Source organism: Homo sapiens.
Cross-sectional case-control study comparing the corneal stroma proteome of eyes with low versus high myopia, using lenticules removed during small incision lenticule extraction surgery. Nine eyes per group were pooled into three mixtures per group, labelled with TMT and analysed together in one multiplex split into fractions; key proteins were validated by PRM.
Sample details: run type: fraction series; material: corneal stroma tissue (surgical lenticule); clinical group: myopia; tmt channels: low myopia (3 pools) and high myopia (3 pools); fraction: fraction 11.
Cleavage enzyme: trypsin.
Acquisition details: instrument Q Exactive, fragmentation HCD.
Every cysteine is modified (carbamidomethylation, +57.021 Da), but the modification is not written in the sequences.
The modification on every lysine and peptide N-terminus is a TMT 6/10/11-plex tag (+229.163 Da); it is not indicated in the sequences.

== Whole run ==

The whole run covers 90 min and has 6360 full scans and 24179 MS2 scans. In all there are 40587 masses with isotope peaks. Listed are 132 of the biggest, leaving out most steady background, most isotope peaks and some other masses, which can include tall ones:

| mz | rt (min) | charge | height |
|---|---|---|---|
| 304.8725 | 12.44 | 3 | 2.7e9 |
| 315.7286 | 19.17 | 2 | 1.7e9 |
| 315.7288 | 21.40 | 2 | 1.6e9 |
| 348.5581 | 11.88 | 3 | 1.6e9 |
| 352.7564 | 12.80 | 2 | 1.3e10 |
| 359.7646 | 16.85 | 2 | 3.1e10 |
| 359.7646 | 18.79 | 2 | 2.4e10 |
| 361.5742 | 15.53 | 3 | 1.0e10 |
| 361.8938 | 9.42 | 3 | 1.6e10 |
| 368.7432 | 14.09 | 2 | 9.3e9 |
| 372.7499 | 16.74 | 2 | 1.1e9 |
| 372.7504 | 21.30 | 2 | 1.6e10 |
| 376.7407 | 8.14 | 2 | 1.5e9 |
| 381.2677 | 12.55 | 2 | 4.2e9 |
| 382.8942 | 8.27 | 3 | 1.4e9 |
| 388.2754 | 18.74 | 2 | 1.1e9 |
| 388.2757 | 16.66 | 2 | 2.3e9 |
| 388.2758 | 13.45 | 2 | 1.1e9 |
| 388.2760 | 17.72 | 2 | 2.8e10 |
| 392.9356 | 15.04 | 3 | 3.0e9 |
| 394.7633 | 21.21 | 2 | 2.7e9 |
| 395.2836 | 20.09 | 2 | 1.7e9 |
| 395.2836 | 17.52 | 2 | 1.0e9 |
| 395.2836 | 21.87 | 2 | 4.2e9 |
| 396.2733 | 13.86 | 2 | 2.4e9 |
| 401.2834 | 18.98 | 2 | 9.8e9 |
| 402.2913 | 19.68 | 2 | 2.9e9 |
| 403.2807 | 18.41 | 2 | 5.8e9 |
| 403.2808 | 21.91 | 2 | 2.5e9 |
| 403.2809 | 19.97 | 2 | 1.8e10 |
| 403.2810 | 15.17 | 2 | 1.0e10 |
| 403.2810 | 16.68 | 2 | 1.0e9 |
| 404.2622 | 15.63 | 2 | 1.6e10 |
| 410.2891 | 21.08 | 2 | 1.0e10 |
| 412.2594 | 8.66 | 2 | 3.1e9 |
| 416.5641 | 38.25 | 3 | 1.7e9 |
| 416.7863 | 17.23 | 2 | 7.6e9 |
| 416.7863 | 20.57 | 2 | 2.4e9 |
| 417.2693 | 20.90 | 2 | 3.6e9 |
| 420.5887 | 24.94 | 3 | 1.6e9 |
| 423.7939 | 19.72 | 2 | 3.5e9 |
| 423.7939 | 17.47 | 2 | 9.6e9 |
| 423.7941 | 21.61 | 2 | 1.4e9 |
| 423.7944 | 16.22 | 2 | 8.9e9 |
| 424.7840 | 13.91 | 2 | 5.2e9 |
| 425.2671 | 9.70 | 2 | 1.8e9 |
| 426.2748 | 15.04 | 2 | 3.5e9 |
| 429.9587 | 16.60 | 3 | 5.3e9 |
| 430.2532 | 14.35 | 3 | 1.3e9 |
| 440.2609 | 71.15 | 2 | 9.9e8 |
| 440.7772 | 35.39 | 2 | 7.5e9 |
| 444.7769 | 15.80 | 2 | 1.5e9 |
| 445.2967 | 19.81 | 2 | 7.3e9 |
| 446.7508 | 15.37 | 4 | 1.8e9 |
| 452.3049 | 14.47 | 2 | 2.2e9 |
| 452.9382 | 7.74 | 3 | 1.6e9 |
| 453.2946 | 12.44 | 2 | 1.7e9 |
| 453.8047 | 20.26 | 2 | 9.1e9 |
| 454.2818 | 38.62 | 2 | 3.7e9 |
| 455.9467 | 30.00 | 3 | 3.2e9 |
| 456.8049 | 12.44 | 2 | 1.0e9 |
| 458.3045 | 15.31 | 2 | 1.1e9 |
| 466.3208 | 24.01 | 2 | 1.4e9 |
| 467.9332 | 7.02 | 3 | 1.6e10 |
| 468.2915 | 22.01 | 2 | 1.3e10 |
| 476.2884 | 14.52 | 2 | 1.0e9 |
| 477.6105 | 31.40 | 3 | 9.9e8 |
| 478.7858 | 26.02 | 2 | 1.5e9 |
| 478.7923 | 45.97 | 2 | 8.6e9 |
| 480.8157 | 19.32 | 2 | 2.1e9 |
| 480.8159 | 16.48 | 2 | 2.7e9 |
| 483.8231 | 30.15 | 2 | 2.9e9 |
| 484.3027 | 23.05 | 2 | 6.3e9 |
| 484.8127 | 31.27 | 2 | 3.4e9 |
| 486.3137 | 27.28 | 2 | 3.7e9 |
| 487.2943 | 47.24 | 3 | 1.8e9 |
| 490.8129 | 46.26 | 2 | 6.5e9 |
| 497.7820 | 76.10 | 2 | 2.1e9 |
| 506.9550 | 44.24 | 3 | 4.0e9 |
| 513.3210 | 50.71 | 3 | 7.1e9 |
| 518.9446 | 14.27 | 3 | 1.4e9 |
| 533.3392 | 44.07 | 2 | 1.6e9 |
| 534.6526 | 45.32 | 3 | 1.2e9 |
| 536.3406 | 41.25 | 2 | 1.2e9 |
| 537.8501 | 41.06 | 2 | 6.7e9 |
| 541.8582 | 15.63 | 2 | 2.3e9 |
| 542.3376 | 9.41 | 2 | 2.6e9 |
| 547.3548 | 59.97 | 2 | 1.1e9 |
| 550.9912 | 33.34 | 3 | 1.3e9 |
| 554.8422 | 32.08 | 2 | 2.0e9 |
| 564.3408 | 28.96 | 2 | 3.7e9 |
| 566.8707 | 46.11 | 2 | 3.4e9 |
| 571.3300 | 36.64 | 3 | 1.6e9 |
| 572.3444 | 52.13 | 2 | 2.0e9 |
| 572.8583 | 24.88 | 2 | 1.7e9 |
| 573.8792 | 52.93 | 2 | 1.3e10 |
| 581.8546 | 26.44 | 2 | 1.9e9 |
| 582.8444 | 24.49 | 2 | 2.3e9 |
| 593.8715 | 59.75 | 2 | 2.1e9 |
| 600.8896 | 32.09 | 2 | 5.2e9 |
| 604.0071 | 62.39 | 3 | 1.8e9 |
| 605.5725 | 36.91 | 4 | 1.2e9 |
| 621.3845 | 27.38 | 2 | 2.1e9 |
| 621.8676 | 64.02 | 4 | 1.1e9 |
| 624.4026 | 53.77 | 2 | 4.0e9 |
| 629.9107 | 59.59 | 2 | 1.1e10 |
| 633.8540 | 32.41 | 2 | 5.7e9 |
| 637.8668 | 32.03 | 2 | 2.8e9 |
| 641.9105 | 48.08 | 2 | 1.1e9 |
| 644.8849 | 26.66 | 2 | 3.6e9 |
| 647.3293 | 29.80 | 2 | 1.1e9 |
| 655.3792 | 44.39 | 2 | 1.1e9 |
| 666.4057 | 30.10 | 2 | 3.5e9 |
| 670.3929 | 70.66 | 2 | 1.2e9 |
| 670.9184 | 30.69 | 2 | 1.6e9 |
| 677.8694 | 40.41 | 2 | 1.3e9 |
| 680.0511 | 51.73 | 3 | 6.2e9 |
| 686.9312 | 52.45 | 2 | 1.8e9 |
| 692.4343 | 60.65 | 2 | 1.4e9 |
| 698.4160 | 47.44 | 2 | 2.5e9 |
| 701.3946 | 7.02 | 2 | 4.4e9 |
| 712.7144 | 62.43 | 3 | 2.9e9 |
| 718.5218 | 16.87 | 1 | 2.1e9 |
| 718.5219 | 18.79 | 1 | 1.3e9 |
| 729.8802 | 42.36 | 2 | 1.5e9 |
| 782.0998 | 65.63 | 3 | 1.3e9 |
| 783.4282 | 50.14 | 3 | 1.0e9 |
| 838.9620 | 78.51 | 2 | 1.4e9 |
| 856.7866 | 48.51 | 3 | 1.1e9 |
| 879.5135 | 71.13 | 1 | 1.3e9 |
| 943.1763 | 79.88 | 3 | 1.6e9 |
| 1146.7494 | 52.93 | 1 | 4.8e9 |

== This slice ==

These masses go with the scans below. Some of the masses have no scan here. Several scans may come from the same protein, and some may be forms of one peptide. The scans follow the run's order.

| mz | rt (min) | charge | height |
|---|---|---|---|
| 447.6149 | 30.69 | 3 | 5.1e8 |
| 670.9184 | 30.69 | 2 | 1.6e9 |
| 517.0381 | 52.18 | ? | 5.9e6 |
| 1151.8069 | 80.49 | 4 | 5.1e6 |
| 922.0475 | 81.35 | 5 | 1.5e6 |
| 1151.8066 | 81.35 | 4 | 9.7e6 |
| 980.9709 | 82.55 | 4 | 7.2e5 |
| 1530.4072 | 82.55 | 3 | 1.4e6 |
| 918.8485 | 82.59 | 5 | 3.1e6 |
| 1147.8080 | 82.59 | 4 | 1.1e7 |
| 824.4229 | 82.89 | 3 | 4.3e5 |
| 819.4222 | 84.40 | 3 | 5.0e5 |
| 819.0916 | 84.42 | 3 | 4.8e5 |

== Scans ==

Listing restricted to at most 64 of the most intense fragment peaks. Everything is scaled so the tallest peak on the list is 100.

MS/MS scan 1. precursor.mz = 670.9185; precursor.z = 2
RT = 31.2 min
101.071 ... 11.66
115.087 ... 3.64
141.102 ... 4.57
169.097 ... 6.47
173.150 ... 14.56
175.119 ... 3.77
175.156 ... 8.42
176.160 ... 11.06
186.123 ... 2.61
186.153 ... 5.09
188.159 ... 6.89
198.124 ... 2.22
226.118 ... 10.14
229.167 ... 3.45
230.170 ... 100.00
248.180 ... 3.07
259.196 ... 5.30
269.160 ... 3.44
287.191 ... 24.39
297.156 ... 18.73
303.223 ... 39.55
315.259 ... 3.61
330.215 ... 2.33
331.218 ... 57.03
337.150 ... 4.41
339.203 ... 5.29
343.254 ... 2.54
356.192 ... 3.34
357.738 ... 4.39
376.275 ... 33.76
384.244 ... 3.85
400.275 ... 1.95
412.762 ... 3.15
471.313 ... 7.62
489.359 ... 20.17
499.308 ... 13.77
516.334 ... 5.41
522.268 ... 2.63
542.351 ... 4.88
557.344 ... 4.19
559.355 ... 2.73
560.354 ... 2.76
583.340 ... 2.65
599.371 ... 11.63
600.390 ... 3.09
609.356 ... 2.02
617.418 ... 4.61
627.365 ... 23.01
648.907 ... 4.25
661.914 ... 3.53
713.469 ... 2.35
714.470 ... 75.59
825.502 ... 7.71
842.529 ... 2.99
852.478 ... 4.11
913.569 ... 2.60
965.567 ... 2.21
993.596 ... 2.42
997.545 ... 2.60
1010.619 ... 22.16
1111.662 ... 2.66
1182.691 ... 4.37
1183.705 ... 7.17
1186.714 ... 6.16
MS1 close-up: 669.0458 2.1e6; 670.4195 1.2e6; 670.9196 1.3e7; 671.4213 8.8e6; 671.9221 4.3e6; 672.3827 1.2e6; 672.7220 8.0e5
Interpretation: TPAQPQLK [very high, 99%]
Fragment assignments:
- immonium Q, 101.071
- PA-CO internal, 141.102
- PA internal, 169.097
- QP-CO internal, 198.124
- QP internal, 226.118
- whole tag, 230.170
- PAQ internal, 297.156
- a1, 303.223
- b1, 331.218
- PQL internal, 339.203
- y4++, 357.738
- y1, 376.275
- a2, 400.275
- a3, 471.313
- y2, 489.359
- b3, 499.308
- PAQPQ internal, 522.268
- a4, 599.371
- y3-NH3, 600.390
- b4-H2O, 609.356
- y3, 617.418
- b4, 627.365
- precursor-H2O++, 661.914
- y4, 714.470
- y5-NH3, 825.502
- y5, 842.529
- b6, 852.478
- y6, 913.569
- b7, 965.567
- y7-NH3, 993.596
- y7, 1010.619

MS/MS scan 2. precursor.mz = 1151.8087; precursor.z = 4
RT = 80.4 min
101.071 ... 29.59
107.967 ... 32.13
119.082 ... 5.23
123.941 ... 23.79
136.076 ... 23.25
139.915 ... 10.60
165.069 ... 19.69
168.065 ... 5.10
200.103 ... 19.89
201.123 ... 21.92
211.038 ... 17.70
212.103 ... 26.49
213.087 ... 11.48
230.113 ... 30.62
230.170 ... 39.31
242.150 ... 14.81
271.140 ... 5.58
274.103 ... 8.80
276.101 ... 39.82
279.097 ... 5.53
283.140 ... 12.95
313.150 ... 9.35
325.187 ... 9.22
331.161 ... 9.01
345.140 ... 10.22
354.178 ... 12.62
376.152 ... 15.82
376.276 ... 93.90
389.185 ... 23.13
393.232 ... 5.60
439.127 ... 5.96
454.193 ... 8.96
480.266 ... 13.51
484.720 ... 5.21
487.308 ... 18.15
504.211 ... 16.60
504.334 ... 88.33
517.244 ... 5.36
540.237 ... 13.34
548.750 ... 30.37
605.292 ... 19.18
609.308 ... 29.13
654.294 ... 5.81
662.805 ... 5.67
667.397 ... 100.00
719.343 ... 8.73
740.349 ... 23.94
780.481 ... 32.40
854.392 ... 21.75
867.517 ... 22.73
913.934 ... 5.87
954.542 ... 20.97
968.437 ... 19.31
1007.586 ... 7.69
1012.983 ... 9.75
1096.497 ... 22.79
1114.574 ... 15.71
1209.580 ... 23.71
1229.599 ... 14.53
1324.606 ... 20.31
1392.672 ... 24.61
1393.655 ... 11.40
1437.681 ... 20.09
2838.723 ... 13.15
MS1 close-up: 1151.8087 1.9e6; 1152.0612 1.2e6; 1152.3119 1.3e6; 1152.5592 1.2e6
Interpretation: YSEMNNQIDIM(+15.99)QLQAAQTVTQTSADAIYDCSSLYQK picked at isotope +1 [very high, 98%]
Fragment assignments:
- immonium Q, 101.071
- immonium Y, 136.076
- QA internal, 200.103
- TV internal, 201.123
- QT-H2O internal, 212.103
- QT internal, 230.113
- whole tag, 230.170
- QI internal, 242.150
- QAA internal, 271.140
- SAD internal, 274.103
- M(+15.99)Q internal, 276.101
- YD internal, 279.097
- TQT-H2O internal, 313.150
- TQT internal, 331.161
- SADA internal, 345.140
- DIM(+15.99) internal, 376.152
- y1, 376.276
- IM(+15.99)Q internal, 389.185
- b1, 393.232
- YDC internal, 439.127
- b2, 480.266
- y2-NH3, 487.308
- DIM(+15.99)Q internal, 504.211
- y2, 504.334
- M(+15.99)QLQ internal, 517.244
- b3, 609.308
- y3, 667.397
- b4, 740.349
- y4, 780.481
- b5, 854.392
- y5, 867.517
- y6, 954.542
- b6, 968.437
- b7, 1096.497
- y7, 1114.574
- b8, 1209.580
- y8, 1229.599
- b9, 1324.606
- y9, 1392.672
- b10, 1437.681

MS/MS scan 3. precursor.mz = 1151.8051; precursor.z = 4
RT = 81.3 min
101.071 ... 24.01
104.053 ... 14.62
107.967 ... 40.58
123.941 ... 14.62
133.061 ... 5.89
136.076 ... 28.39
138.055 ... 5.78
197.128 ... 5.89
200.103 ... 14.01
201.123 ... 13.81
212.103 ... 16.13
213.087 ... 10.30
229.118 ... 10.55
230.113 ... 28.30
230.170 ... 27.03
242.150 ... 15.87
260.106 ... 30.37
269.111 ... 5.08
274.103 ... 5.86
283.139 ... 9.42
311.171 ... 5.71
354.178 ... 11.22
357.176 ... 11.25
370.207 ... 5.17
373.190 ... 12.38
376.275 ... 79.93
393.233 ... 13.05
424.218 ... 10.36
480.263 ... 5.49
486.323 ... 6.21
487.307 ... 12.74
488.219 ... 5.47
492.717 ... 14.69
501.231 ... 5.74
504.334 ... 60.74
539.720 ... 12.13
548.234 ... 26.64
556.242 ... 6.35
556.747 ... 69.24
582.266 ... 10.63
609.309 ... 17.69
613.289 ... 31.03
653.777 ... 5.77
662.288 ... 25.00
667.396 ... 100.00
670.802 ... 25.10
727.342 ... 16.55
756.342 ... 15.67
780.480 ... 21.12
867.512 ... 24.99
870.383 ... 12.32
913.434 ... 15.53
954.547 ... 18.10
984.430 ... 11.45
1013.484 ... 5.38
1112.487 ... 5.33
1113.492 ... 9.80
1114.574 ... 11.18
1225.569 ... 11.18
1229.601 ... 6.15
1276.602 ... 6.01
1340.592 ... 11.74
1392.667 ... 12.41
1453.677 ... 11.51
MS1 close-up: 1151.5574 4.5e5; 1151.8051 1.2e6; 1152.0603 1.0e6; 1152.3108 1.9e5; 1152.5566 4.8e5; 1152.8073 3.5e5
Interpretation: YSEM(+15.99)NNQIDIMQLQAAQTVTQTSADAIYDCSSLYQK picked at isotope +1 [moderate, 75%]; YSEM(+15.99)NNQIDIMQLQ(+0.98)AAQTVTQTSADAIYDCSSLYQK [very low, 10%]; YSEM(+15.99)NNQIDIMQLQAAQ(+0.98)TVTQTSADAIYDCSSLYQK [very low, 5%]; YSEM(+15.99)NNQIDIMQLQAAQTVTQ(+0.98)TSADAIYDCSSLYQK [very low, 5%]
The extra dalton could be deamidation or an isotope peak.
Fragment assignments (top candidate):
- immonium Q, 101.071
- immonium M, 104.053
- immonium Y, 136.076
- QA internal, 200.103
- TV internal, 201.123
- QT-H2O internal, 212.103
- ID internal, 229.118
- QT internal, 230.113
- whole tag, 230.170
- QI internal, 242.150
- MQ internal, 260.106
- SAD internal, 274.103
- QID internal, 357.176
- QLQ internal, 370.207
- IMQ internal, 373.190
- y1, 376.275
- b1, 393.233
- b2, 480.263
- y2-H2O, 486.323
- y2-NH3, 487.307
- DIMQ internal, 488.219
- y2, 504.334
- b3, 609.309
- y3, 667.396
- b4, 756.342
- y4, 780.480
- y5, 867.512
- b5, 870.383
- y6, 954.547
- b6, 984.430
- b7, 1112.487
- b7 iso1, 1113.492
- y7, 1114.574
- b8, 1225.569
- y8, 1229.601
- b9-CH4SO, 1276.602
- b9, 1340.592
- y9, 1392.667
- b10, 1453.677

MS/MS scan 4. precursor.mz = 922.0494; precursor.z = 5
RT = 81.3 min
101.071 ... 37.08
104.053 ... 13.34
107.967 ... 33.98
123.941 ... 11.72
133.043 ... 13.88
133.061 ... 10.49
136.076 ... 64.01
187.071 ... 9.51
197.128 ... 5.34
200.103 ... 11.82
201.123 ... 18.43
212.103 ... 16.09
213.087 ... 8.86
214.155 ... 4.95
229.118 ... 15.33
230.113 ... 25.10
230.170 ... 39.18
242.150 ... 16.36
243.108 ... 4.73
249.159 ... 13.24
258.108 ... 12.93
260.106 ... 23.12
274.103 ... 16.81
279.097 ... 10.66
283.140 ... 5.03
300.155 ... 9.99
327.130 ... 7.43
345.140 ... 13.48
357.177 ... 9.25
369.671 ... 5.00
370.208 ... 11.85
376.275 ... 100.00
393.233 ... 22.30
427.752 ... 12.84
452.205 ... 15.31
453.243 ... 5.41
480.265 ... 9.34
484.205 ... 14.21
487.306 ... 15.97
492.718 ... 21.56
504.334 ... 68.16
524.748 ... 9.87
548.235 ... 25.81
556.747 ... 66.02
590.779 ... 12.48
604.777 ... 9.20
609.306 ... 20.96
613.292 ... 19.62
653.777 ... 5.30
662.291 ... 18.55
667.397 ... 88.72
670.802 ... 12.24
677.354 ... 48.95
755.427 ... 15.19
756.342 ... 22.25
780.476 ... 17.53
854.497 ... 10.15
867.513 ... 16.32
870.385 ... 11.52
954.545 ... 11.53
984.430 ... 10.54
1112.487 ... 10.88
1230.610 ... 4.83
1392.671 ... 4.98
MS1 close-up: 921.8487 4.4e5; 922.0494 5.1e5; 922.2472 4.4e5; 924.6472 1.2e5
Interpretation: YSEM(+15.99)NNQIDIMQLQAAQTVTQTSADAIYDCSSLYQK picked at isotope +3 [high, 85%]
Fragment assignments:
- immonium Q, 101.071
- immonium M, 104.053
- immonium C(cam), 133.043
- immonium Y, 136.076
- AD internal, 187.071
- QA internal, 200.103
- TV internal, 201.123
- QT-H2O internal, 212.103
- QI-CO internal, 214.155
- ID internal, 229.118
- QT internal, 230.113
- whole tag, 230.170
- QI internal, 242.150
- NQ internal, 243.108
- ADA internal, 258.108
- MQ internal, 260.106
- SAD internal, 274.103
- YD internal, 279.097
- DAI internal, 300.155
- SADA internal, 345.140
- QID internal, 357.177
- QLQ internal, 370.208
- y1, 376.275
- b1, 393.233
- b2, 480.265
- y2-NH3, 487.306
- y2, 504.334
- b3, 609.306
- y3, 667.397
- b4, 756.342
- y4, 780.476
- y5, 867.513
- b5, 870.385
- y6, 954.545
- b6, 984.430
- b7, 1112.487
- y9, 1392.671

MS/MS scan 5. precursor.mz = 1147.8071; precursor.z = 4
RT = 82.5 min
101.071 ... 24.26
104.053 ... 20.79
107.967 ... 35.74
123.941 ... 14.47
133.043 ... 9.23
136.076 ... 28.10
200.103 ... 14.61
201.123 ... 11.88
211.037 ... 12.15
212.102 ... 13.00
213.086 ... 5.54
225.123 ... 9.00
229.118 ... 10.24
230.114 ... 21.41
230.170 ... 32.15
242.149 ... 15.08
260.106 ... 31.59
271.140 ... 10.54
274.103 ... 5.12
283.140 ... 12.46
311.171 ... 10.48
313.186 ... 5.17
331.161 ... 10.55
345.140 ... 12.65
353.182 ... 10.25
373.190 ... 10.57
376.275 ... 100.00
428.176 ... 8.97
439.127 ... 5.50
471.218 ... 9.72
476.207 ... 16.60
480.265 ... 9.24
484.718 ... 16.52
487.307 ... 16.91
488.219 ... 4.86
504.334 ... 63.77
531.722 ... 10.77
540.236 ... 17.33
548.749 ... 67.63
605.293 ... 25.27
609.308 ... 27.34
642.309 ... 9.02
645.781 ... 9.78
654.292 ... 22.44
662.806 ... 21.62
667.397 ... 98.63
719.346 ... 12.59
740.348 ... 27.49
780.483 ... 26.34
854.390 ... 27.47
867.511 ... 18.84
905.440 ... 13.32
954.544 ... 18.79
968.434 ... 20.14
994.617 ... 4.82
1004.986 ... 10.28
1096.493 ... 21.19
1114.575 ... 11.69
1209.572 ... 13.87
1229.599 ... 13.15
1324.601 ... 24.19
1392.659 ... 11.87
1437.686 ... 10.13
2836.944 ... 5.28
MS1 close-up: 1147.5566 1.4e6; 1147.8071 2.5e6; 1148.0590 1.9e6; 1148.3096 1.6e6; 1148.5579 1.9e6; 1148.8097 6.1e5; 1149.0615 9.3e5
Interpretation: YSEMNNQIDIMQLQAAQTVTQTSADAIYDCSSLYQK picked at isotope +1 [high, 95%]
Fragment assignments:
- immonium Q, 101.071
- immonium M, 104.053
- immonium C(cam), 133.043
- immonium Y, 136.076
- QA internal, 200.103
- TV internal, 201.123
- QT-H2O internal, 212.102
- ID internal, 229.118
- QT internal, 230.114
- whole tag, 230.170
- QI internal, 242.149
- MQ internal, 260.106
- QAA internal, 271.140
- SAD internal, 274.103
- LQA internal, 313.186
- TQT internal, 331.161
- SADA internal, 345.140
- IMQ internal, 373.190
- y1, 376.275
- YDC internal, 439.127
- NQID internal, 471.218
- b2, 480.265
- y2-NH3, 487.307
- DIMQ internal, 488.219
- y2, 504.334
- b3, 609.308
- y3, 667.397
- b4, 740.348
- y4, 780.483
- b5, 854.390
- y5, 867.511
- y6, 954.544
- b6, 968.434
- b7, 1096.493
- y7, 1114.575
- b8, 1209.572
- y8, 1229.599
- b9, 1324.601
- y9, 1392.659
- b10, 1437.686

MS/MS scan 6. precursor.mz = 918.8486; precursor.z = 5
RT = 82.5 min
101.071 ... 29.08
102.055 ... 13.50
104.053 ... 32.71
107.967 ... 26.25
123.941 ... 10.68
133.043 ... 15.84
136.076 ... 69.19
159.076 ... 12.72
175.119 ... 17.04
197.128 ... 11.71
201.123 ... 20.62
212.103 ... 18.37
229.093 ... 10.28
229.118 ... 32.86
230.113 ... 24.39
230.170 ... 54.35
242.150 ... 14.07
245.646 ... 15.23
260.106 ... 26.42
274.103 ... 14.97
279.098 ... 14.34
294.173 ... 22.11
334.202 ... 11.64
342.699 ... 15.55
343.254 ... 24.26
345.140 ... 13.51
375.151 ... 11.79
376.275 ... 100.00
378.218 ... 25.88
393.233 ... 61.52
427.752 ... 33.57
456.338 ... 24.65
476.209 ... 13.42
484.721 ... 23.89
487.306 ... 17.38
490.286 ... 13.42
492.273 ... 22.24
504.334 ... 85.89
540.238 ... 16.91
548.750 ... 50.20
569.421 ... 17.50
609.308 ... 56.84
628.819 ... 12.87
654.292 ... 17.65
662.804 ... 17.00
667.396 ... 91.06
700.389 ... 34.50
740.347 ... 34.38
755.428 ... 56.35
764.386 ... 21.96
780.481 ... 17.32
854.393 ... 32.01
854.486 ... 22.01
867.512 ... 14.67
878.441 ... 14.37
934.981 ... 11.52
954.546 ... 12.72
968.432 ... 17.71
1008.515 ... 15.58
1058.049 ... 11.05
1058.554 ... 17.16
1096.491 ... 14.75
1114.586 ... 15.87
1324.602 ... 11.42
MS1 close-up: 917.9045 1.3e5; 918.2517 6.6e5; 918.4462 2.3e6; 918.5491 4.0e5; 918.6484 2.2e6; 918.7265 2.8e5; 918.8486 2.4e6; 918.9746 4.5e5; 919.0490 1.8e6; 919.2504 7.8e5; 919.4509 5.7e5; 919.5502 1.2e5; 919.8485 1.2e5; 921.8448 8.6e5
Interpretation: YSEMNNQIDIMQLQAAQTVTQTSADAIYDCSSLYQK picked at isotope +3 [moderate, 80%]
Fragment assignments:
- immonium Q, 101.071
- immonium E, 102.055
- immonium M, 104.053
- immonium C(cam), 133.043
- immonium Y, 136.076
- SA internal, 159.076
- TV internal, 201.123
- QT-H2O internal, 212.103
- NN internal, 229.093
- ID internal, 229.118
- QT internal, 230.113
- whole tag, 230.170
- QI internal, 242.150
- MQ internal, 260.106
- SAD internal, 274.103
- YD internal, 279.098
- y3++, 334.202
- SADA internal, 345.140
- TSAD internal, 375.151
- y1, 376.275
- b1, 393.233
- y2-NH3, 487.306
- y2, 504.334
- b3, 609.308
- y3, 667.396
- b4, 740.347
- y4, 780.481
- b5, 854.393
- y5, 867.512
- y6, 954.546
- b6, 968.432
- b7, 1096.491
- b9, 1324.602

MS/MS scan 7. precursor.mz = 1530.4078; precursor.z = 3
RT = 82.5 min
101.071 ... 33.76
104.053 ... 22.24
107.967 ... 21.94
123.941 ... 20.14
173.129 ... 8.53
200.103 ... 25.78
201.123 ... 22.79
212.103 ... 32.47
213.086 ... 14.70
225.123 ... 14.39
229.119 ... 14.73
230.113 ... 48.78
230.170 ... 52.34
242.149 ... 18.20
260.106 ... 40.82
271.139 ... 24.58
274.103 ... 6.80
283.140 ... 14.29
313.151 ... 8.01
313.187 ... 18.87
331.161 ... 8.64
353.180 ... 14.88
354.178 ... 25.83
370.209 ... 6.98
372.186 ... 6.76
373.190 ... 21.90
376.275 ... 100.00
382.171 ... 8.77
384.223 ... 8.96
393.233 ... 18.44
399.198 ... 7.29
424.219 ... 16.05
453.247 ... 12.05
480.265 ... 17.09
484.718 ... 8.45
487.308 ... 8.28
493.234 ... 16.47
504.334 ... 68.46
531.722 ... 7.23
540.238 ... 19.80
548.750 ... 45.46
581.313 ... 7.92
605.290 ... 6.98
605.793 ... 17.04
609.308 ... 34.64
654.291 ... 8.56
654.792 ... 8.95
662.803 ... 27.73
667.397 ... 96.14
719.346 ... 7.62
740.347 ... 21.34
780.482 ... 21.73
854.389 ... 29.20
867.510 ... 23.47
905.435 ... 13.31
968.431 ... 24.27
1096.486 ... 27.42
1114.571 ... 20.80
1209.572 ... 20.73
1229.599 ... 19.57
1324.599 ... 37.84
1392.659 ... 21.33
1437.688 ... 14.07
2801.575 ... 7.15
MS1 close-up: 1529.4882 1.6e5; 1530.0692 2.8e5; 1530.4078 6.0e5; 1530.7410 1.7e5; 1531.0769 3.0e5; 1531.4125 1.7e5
Interpretation: YSEMNNQIDIMQLQAAQTVTQTSADAIYDCSSLYQK picked at isotope +2 [high, 90%]
Fragment assignments:
- immonium Q, 101.071
- immonium M, 104.053
- TV-CO internal, 173.129
- QA internal, 200.103
- TV internal, 201.123
- QT-H2O internal, 212.103
- ID internal, 229.119
- QT internal, 230.113
- whole tag, 230.170
- QI internal, 242.149
- MQ internal, 260.106
- QAA internal, 271.139
- SAD internal, 274.103
- TQT-H2O internal, 313.151
- LQA internal, 313.187
- TQT internal, 331.161
- QLQ internal, 370.209
- AAQT internal, 372.186
- IMQ internal, 373.190
- y1, 376.275
- LQAA internal, 384.223
- b1, 393.233
- QAAQ internal, 399.198
- b2, 480.265
- y2-NH3, 487.308
- y2, 504.334
- a3, 581.313
- b3, 609.308
- y3, 667.397
- b4, 740.347
- y4, 780.482
- b5, 854.389
- y5, 867.510
- b6, 968.431
- b7, 1096.486
- y7, 1114.571
- b8, 1209.572
- y8, 1229.599
- b9, 1324.599
- y9, 1392.659
- b10, 1437.688

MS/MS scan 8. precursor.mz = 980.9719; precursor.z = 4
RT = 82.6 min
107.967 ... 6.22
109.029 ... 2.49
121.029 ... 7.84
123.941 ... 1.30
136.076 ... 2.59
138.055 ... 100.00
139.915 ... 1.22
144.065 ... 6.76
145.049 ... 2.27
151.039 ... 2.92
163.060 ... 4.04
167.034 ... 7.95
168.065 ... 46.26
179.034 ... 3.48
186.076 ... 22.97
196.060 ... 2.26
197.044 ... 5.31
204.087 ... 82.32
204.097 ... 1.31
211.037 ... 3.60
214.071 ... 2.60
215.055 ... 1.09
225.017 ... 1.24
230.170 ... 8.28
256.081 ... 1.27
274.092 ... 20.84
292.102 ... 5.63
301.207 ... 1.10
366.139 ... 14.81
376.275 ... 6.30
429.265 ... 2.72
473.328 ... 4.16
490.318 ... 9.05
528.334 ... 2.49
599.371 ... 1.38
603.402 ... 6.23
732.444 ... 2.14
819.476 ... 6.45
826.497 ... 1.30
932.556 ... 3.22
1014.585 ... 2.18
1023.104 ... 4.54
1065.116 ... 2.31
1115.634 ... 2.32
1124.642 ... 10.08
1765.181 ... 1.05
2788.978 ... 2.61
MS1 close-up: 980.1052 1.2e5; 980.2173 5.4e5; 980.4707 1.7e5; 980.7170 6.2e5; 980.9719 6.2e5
Interpretation: AQVANLSSLLSELNK with an N-glycan of about 1874 Da, composition not settled, taking the precursor as the M+2 isotope peak [high, 90%]
Fragment assignments:
- ox HexNAc fragment, 138.055
- ox HexNAc fragment, 144.065
- ox HexNAc-2H2O, 168.065
- ox HexNAc-H2O, 186.076
- ox HexNAc, 204.087
- whole tag, 230.170
- b1, 301.207
- ox HexHexNAc, 366.139
- y1, 376.275
- b2, 429.265
- y2, 490.318
- b3, 528.334
- b4, 599.371
- y3, 603.402
- y4, 732.444
- y5, 819.476
- b6, 826.497
- y6, 932.556
- Y0++, 1023.104
- Y1++, 1124.642

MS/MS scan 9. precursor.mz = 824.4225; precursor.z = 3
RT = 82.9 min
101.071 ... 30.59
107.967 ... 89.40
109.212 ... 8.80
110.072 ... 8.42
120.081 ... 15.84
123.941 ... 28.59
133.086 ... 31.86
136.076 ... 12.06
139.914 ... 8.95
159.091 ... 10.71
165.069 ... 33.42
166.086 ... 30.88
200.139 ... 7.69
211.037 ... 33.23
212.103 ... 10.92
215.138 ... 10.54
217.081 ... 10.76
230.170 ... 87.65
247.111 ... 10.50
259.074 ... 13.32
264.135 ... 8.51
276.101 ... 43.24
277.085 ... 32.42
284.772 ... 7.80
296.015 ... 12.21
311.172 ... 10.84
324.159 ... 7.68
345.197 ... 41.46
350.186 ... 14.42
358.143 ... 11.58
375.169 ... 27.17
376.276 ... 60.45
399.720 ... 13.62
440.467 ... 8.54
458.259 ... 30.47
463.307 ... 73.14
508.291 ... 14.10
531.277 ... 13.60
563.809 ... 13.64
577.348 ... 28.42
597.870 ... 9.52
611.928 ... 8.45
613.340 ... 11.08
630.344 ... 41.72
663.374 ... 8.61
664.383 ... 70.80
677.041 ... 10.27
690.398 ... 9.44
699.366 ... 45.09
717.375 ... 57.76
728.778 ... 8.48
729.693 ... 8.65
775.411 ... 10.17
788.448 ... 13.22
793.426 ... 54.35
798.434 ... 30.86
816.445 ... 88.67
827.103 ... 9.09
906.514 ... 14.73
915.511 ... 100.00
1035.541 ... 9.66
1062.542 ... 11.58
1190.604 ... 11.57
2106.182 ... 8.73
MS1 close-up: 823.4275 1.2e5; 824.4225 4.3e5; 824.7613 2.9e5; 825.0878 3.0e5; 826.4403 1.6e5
Interpretation: DWVSVVM(+15.99)QVM(+15.99)ELESNSK [very high, 99%]
Fragment assignments:
- immonium Q, 101.071
- immonium W, 159.091
- ES internal, 217.081
- whole tag, 230.170
- VM(+15.99) internal, 247.111
- M(+15.99)E-H2O internal, 259.074
- M(+15.99)Q internal, 276.101
- M(+15.99)E internal, 277.085
- b1, 345.197
- VM(+15.99)Q internal, 375.169
- y1, 376.276
- y2, 463.307
- b2, 531.277
- y3, 577.348
- b3, 630.344
- y4, 664.383
- b4-H2O, 699.366
- b4, 717.375
- y5-H2O, 775.411
- a5, 788.448
- y5, 793.426
- b5-H2O, 798.434
- b5, 816.445
- y6, 906.514
- b6, 915.511
- y7, 1035.541
- b7, 1062.542
- b8, 1190.604

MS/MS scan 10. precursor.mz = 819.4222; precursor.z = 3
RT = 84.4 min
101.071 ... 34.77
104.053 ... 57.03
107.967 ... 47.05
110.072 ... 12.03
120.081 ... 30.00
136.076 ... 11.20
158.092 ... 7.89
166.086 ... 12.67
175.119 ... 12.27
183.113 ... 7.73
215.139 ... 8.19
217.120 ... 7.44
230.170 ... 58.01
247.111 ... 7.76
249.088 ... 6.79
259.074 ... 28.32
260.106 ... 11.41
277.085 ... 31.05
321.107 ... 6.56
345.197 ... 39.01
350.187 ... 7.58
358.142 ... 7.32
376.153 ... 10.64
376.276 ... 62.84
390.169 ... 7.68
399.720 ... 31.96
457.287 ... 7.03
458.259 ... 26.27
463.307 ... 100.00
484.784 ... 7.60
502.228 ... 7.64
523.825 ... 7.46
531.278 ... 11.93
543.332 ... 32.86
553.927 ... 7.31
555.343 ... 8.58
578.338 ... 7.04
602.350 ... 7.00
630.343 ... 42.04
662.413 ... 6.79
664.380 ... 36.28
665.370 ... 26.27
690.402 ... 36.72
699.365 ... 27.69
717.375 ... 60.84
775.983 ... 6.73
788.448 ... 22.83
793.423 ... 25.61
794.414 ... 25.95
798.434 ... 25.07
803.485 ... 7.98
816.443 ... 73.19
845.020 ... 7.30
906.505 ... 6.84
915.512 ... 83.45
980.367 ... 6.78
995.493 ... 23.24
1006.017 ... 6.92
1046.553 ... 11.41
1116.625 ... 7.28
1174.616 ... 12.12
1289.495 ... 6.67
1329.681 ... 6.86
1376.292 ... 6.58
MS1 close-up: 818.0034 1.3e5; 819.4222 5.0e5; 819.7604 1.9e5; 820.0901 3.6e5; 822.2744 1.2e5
Interpretation: DWVSVVMQVM(+15.99)ELESNSK picked at isotope +1 [low, 45%]; DWVSVVMQVM(+15.99)ELESN(+0.98)SK [low, 40%]
The extra dalton could be deamidation or an isotope peak.
Fragment assignments (top candidate):
- immonium Q, 101.071
- immonium M, 104.053
- whole tag, 230.170
- VM(+15.99) internal, 247.111
- M(+15.99)E-CO internal, 249.088
- M(+15.99)E-H2O internal, 259.074
- MQ internal, 260.106
- M(+15.99)E internal, 277.085
- b1, 345.197
- VM(+15.99)E-H2O internal, 358.142
- VM(+15.99)E internal, 376.153
- y1, 376.276
- M(+15.99)EL internal, 390.169
- y2, 463.307
- b2, 531.278
- a3, 602.350
- b3, 630.343
- y4, 664.380
- b4-H2O, 699.365
- b4, 717.375
- a5, 788.448
- y5, 793.423
- b5-H2O, 798.434
- b5, 816.443
- y6, 906.505
- b6, 915.512
- b7, 1046.553
- b8, 1174.616

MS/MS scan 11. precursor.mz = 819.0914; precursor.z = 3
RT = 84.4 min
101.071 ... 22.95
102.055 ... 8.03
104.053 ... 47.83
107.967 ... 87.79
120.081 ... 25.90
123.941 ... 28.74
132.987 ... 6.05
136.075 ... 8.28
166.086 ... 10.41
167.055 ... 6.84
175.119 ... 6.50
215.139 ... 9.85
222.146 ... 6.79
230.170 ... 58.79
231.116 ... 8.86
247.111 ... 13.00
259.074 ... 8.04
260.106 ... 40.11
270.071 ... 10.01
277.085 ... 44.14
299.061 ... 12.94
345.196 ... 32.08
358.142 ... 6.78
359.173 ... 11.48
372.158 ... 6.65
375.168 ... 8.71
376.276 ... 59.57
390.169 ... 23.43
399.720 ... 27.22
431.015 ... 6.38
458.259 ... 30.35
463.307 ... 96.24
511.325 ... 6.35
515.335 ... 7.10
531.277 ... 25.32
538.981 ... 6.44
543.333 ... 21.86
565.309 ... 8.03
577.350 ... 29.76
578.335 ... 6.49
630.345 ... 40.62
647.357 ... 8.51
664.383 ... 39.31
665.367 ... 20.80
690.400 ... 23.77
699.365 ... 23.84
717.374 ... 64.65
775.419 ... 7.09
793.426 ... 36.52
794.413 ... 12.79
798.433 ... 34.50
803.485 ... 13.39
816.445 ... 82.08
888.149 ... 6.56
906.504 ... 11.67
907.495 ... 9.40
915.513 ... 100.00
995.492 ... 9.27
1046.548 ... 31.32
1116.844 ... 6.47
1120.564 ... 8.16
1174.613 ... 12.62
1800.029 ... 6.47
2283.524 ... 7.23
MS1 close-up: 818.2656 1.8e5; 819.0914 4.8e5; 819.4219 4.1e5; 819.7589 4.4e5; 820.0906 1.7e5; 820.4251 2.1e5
Against scan 9, this peptide measures about 15.99 Da lighter. The peaks in common include that scan's b5, b6, y1, y2, y3, y4, y5 and y6. Shifted by that mass: that scan's b7 to 1046.548, b8 to 1174.613.
Interpretation: DWVSVVMQVM(+15.99)ELESNSK [very high, 99%]
Fragment assignments:
- immonium Q, 101.071
- immonium E, 102.055
- immonium M, 104.053
- whole tag, 230.170
- VM internal, 231.116
- VM(+15.99) internal, 247.111
- M(+15.99)E-H2O internal, 259.074
- MQ internal, 260.106
- M(+15.99)E internal, 277.085
- b1, 345.196
- VMQ internal, 359.173
- M(+15.99)EL-H2O internal, 372.158
- QVM(+15.99) internal, 375.168
- y1, 376.276
- M(+15.99)EL internal, 390.169
- y2, 463.307
- b2, 531.277
- y3, 577.350
- b3, 630.345
- y4-NH3, 647.357
- y4, 664.383
- b4-H2O, 699.365
- b4, 717.374
- y5-H2O, 775.419
- y5, 793.426
- b5-H2O, 798.433
- b5, 816.445
- y6, 906.504
- b6, 915.513
- b7, 1046.548
- b8, 1174.613

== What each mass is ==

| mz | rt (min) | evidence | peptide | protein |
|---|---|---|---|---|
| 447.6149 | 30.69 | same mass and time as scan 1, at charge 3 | TPAQPQLK | ANGPTL7 |
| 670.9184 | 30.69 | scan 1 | TPAQPQLK | ANGPTL7 |
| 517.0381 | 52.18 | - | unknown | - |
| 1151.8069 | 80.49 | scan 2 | YSEMNNQIDIM(+15.99)QLQAAQTVTQTSADAIYDCSSLYQK picked at isotope +1 | ANGPTL7 |
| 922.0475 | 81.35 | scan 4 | YSEM(+15.99)NNQIDIMQLQAAQTVTQTSADAIYDCSSLYQK picked at isotope +3 | ANGPTL7 |
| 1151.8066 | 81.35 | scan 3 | YSEM(+15.99)NNQIDIMQLQAAQTVTQTSADAIYDCSSLYQK picked at isotope +1 (uncertain) | ANGPTL7 |
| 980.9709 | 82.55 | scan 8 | AQVANLSSLLSELNK with an N-glycan of about 1874 Da, composition not settled, taking the precursor as the M+2 isotope peak | ANGPTL7 |
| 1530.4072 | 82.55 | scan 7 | YSEMNNQIDIMQLQAAQTVTQTSADAIYDCSSLYQK picked at isotope +2 | ANGPTL7 |
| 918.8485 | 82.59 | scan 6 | YSEMNNQIDIMQLQAAQTVTQTSADAIYDCSSLYQK picked at isotope +3 (uncertain) | ANGPTL7, if the peptide is right |
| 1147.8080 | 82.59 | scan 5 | YSEMNNQIDIMQLQAAQTVTQTSADAIYDCSSLYQK picked at isotope +1 | ANGPTL7 |
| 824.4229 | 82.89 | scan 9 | DWVSVVM(+15.99)QVM(+15.99)ELESNSK | ANGPTL7 |
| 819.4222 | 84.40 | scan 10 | DWVSVVMQVM(+15.99)ELESNSK picked at isotope +1 (uncertain) | ANGPTL7 |
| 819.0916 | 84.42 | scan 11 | DWVSVVMQVM(+15.99)ELESNSK | ANGPTL7 |

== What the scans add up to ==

- Scans 1, 2, 3, 4, 5, 7, 8, 9, 10 and 11: 4 peptides of Angiopoietin-related protein 7 (ANGPTL7, O43827). These scans cover residues 34-41, 54-68, 73-89 and 102-137 of its 346 residues. Scan 6 may belong here too.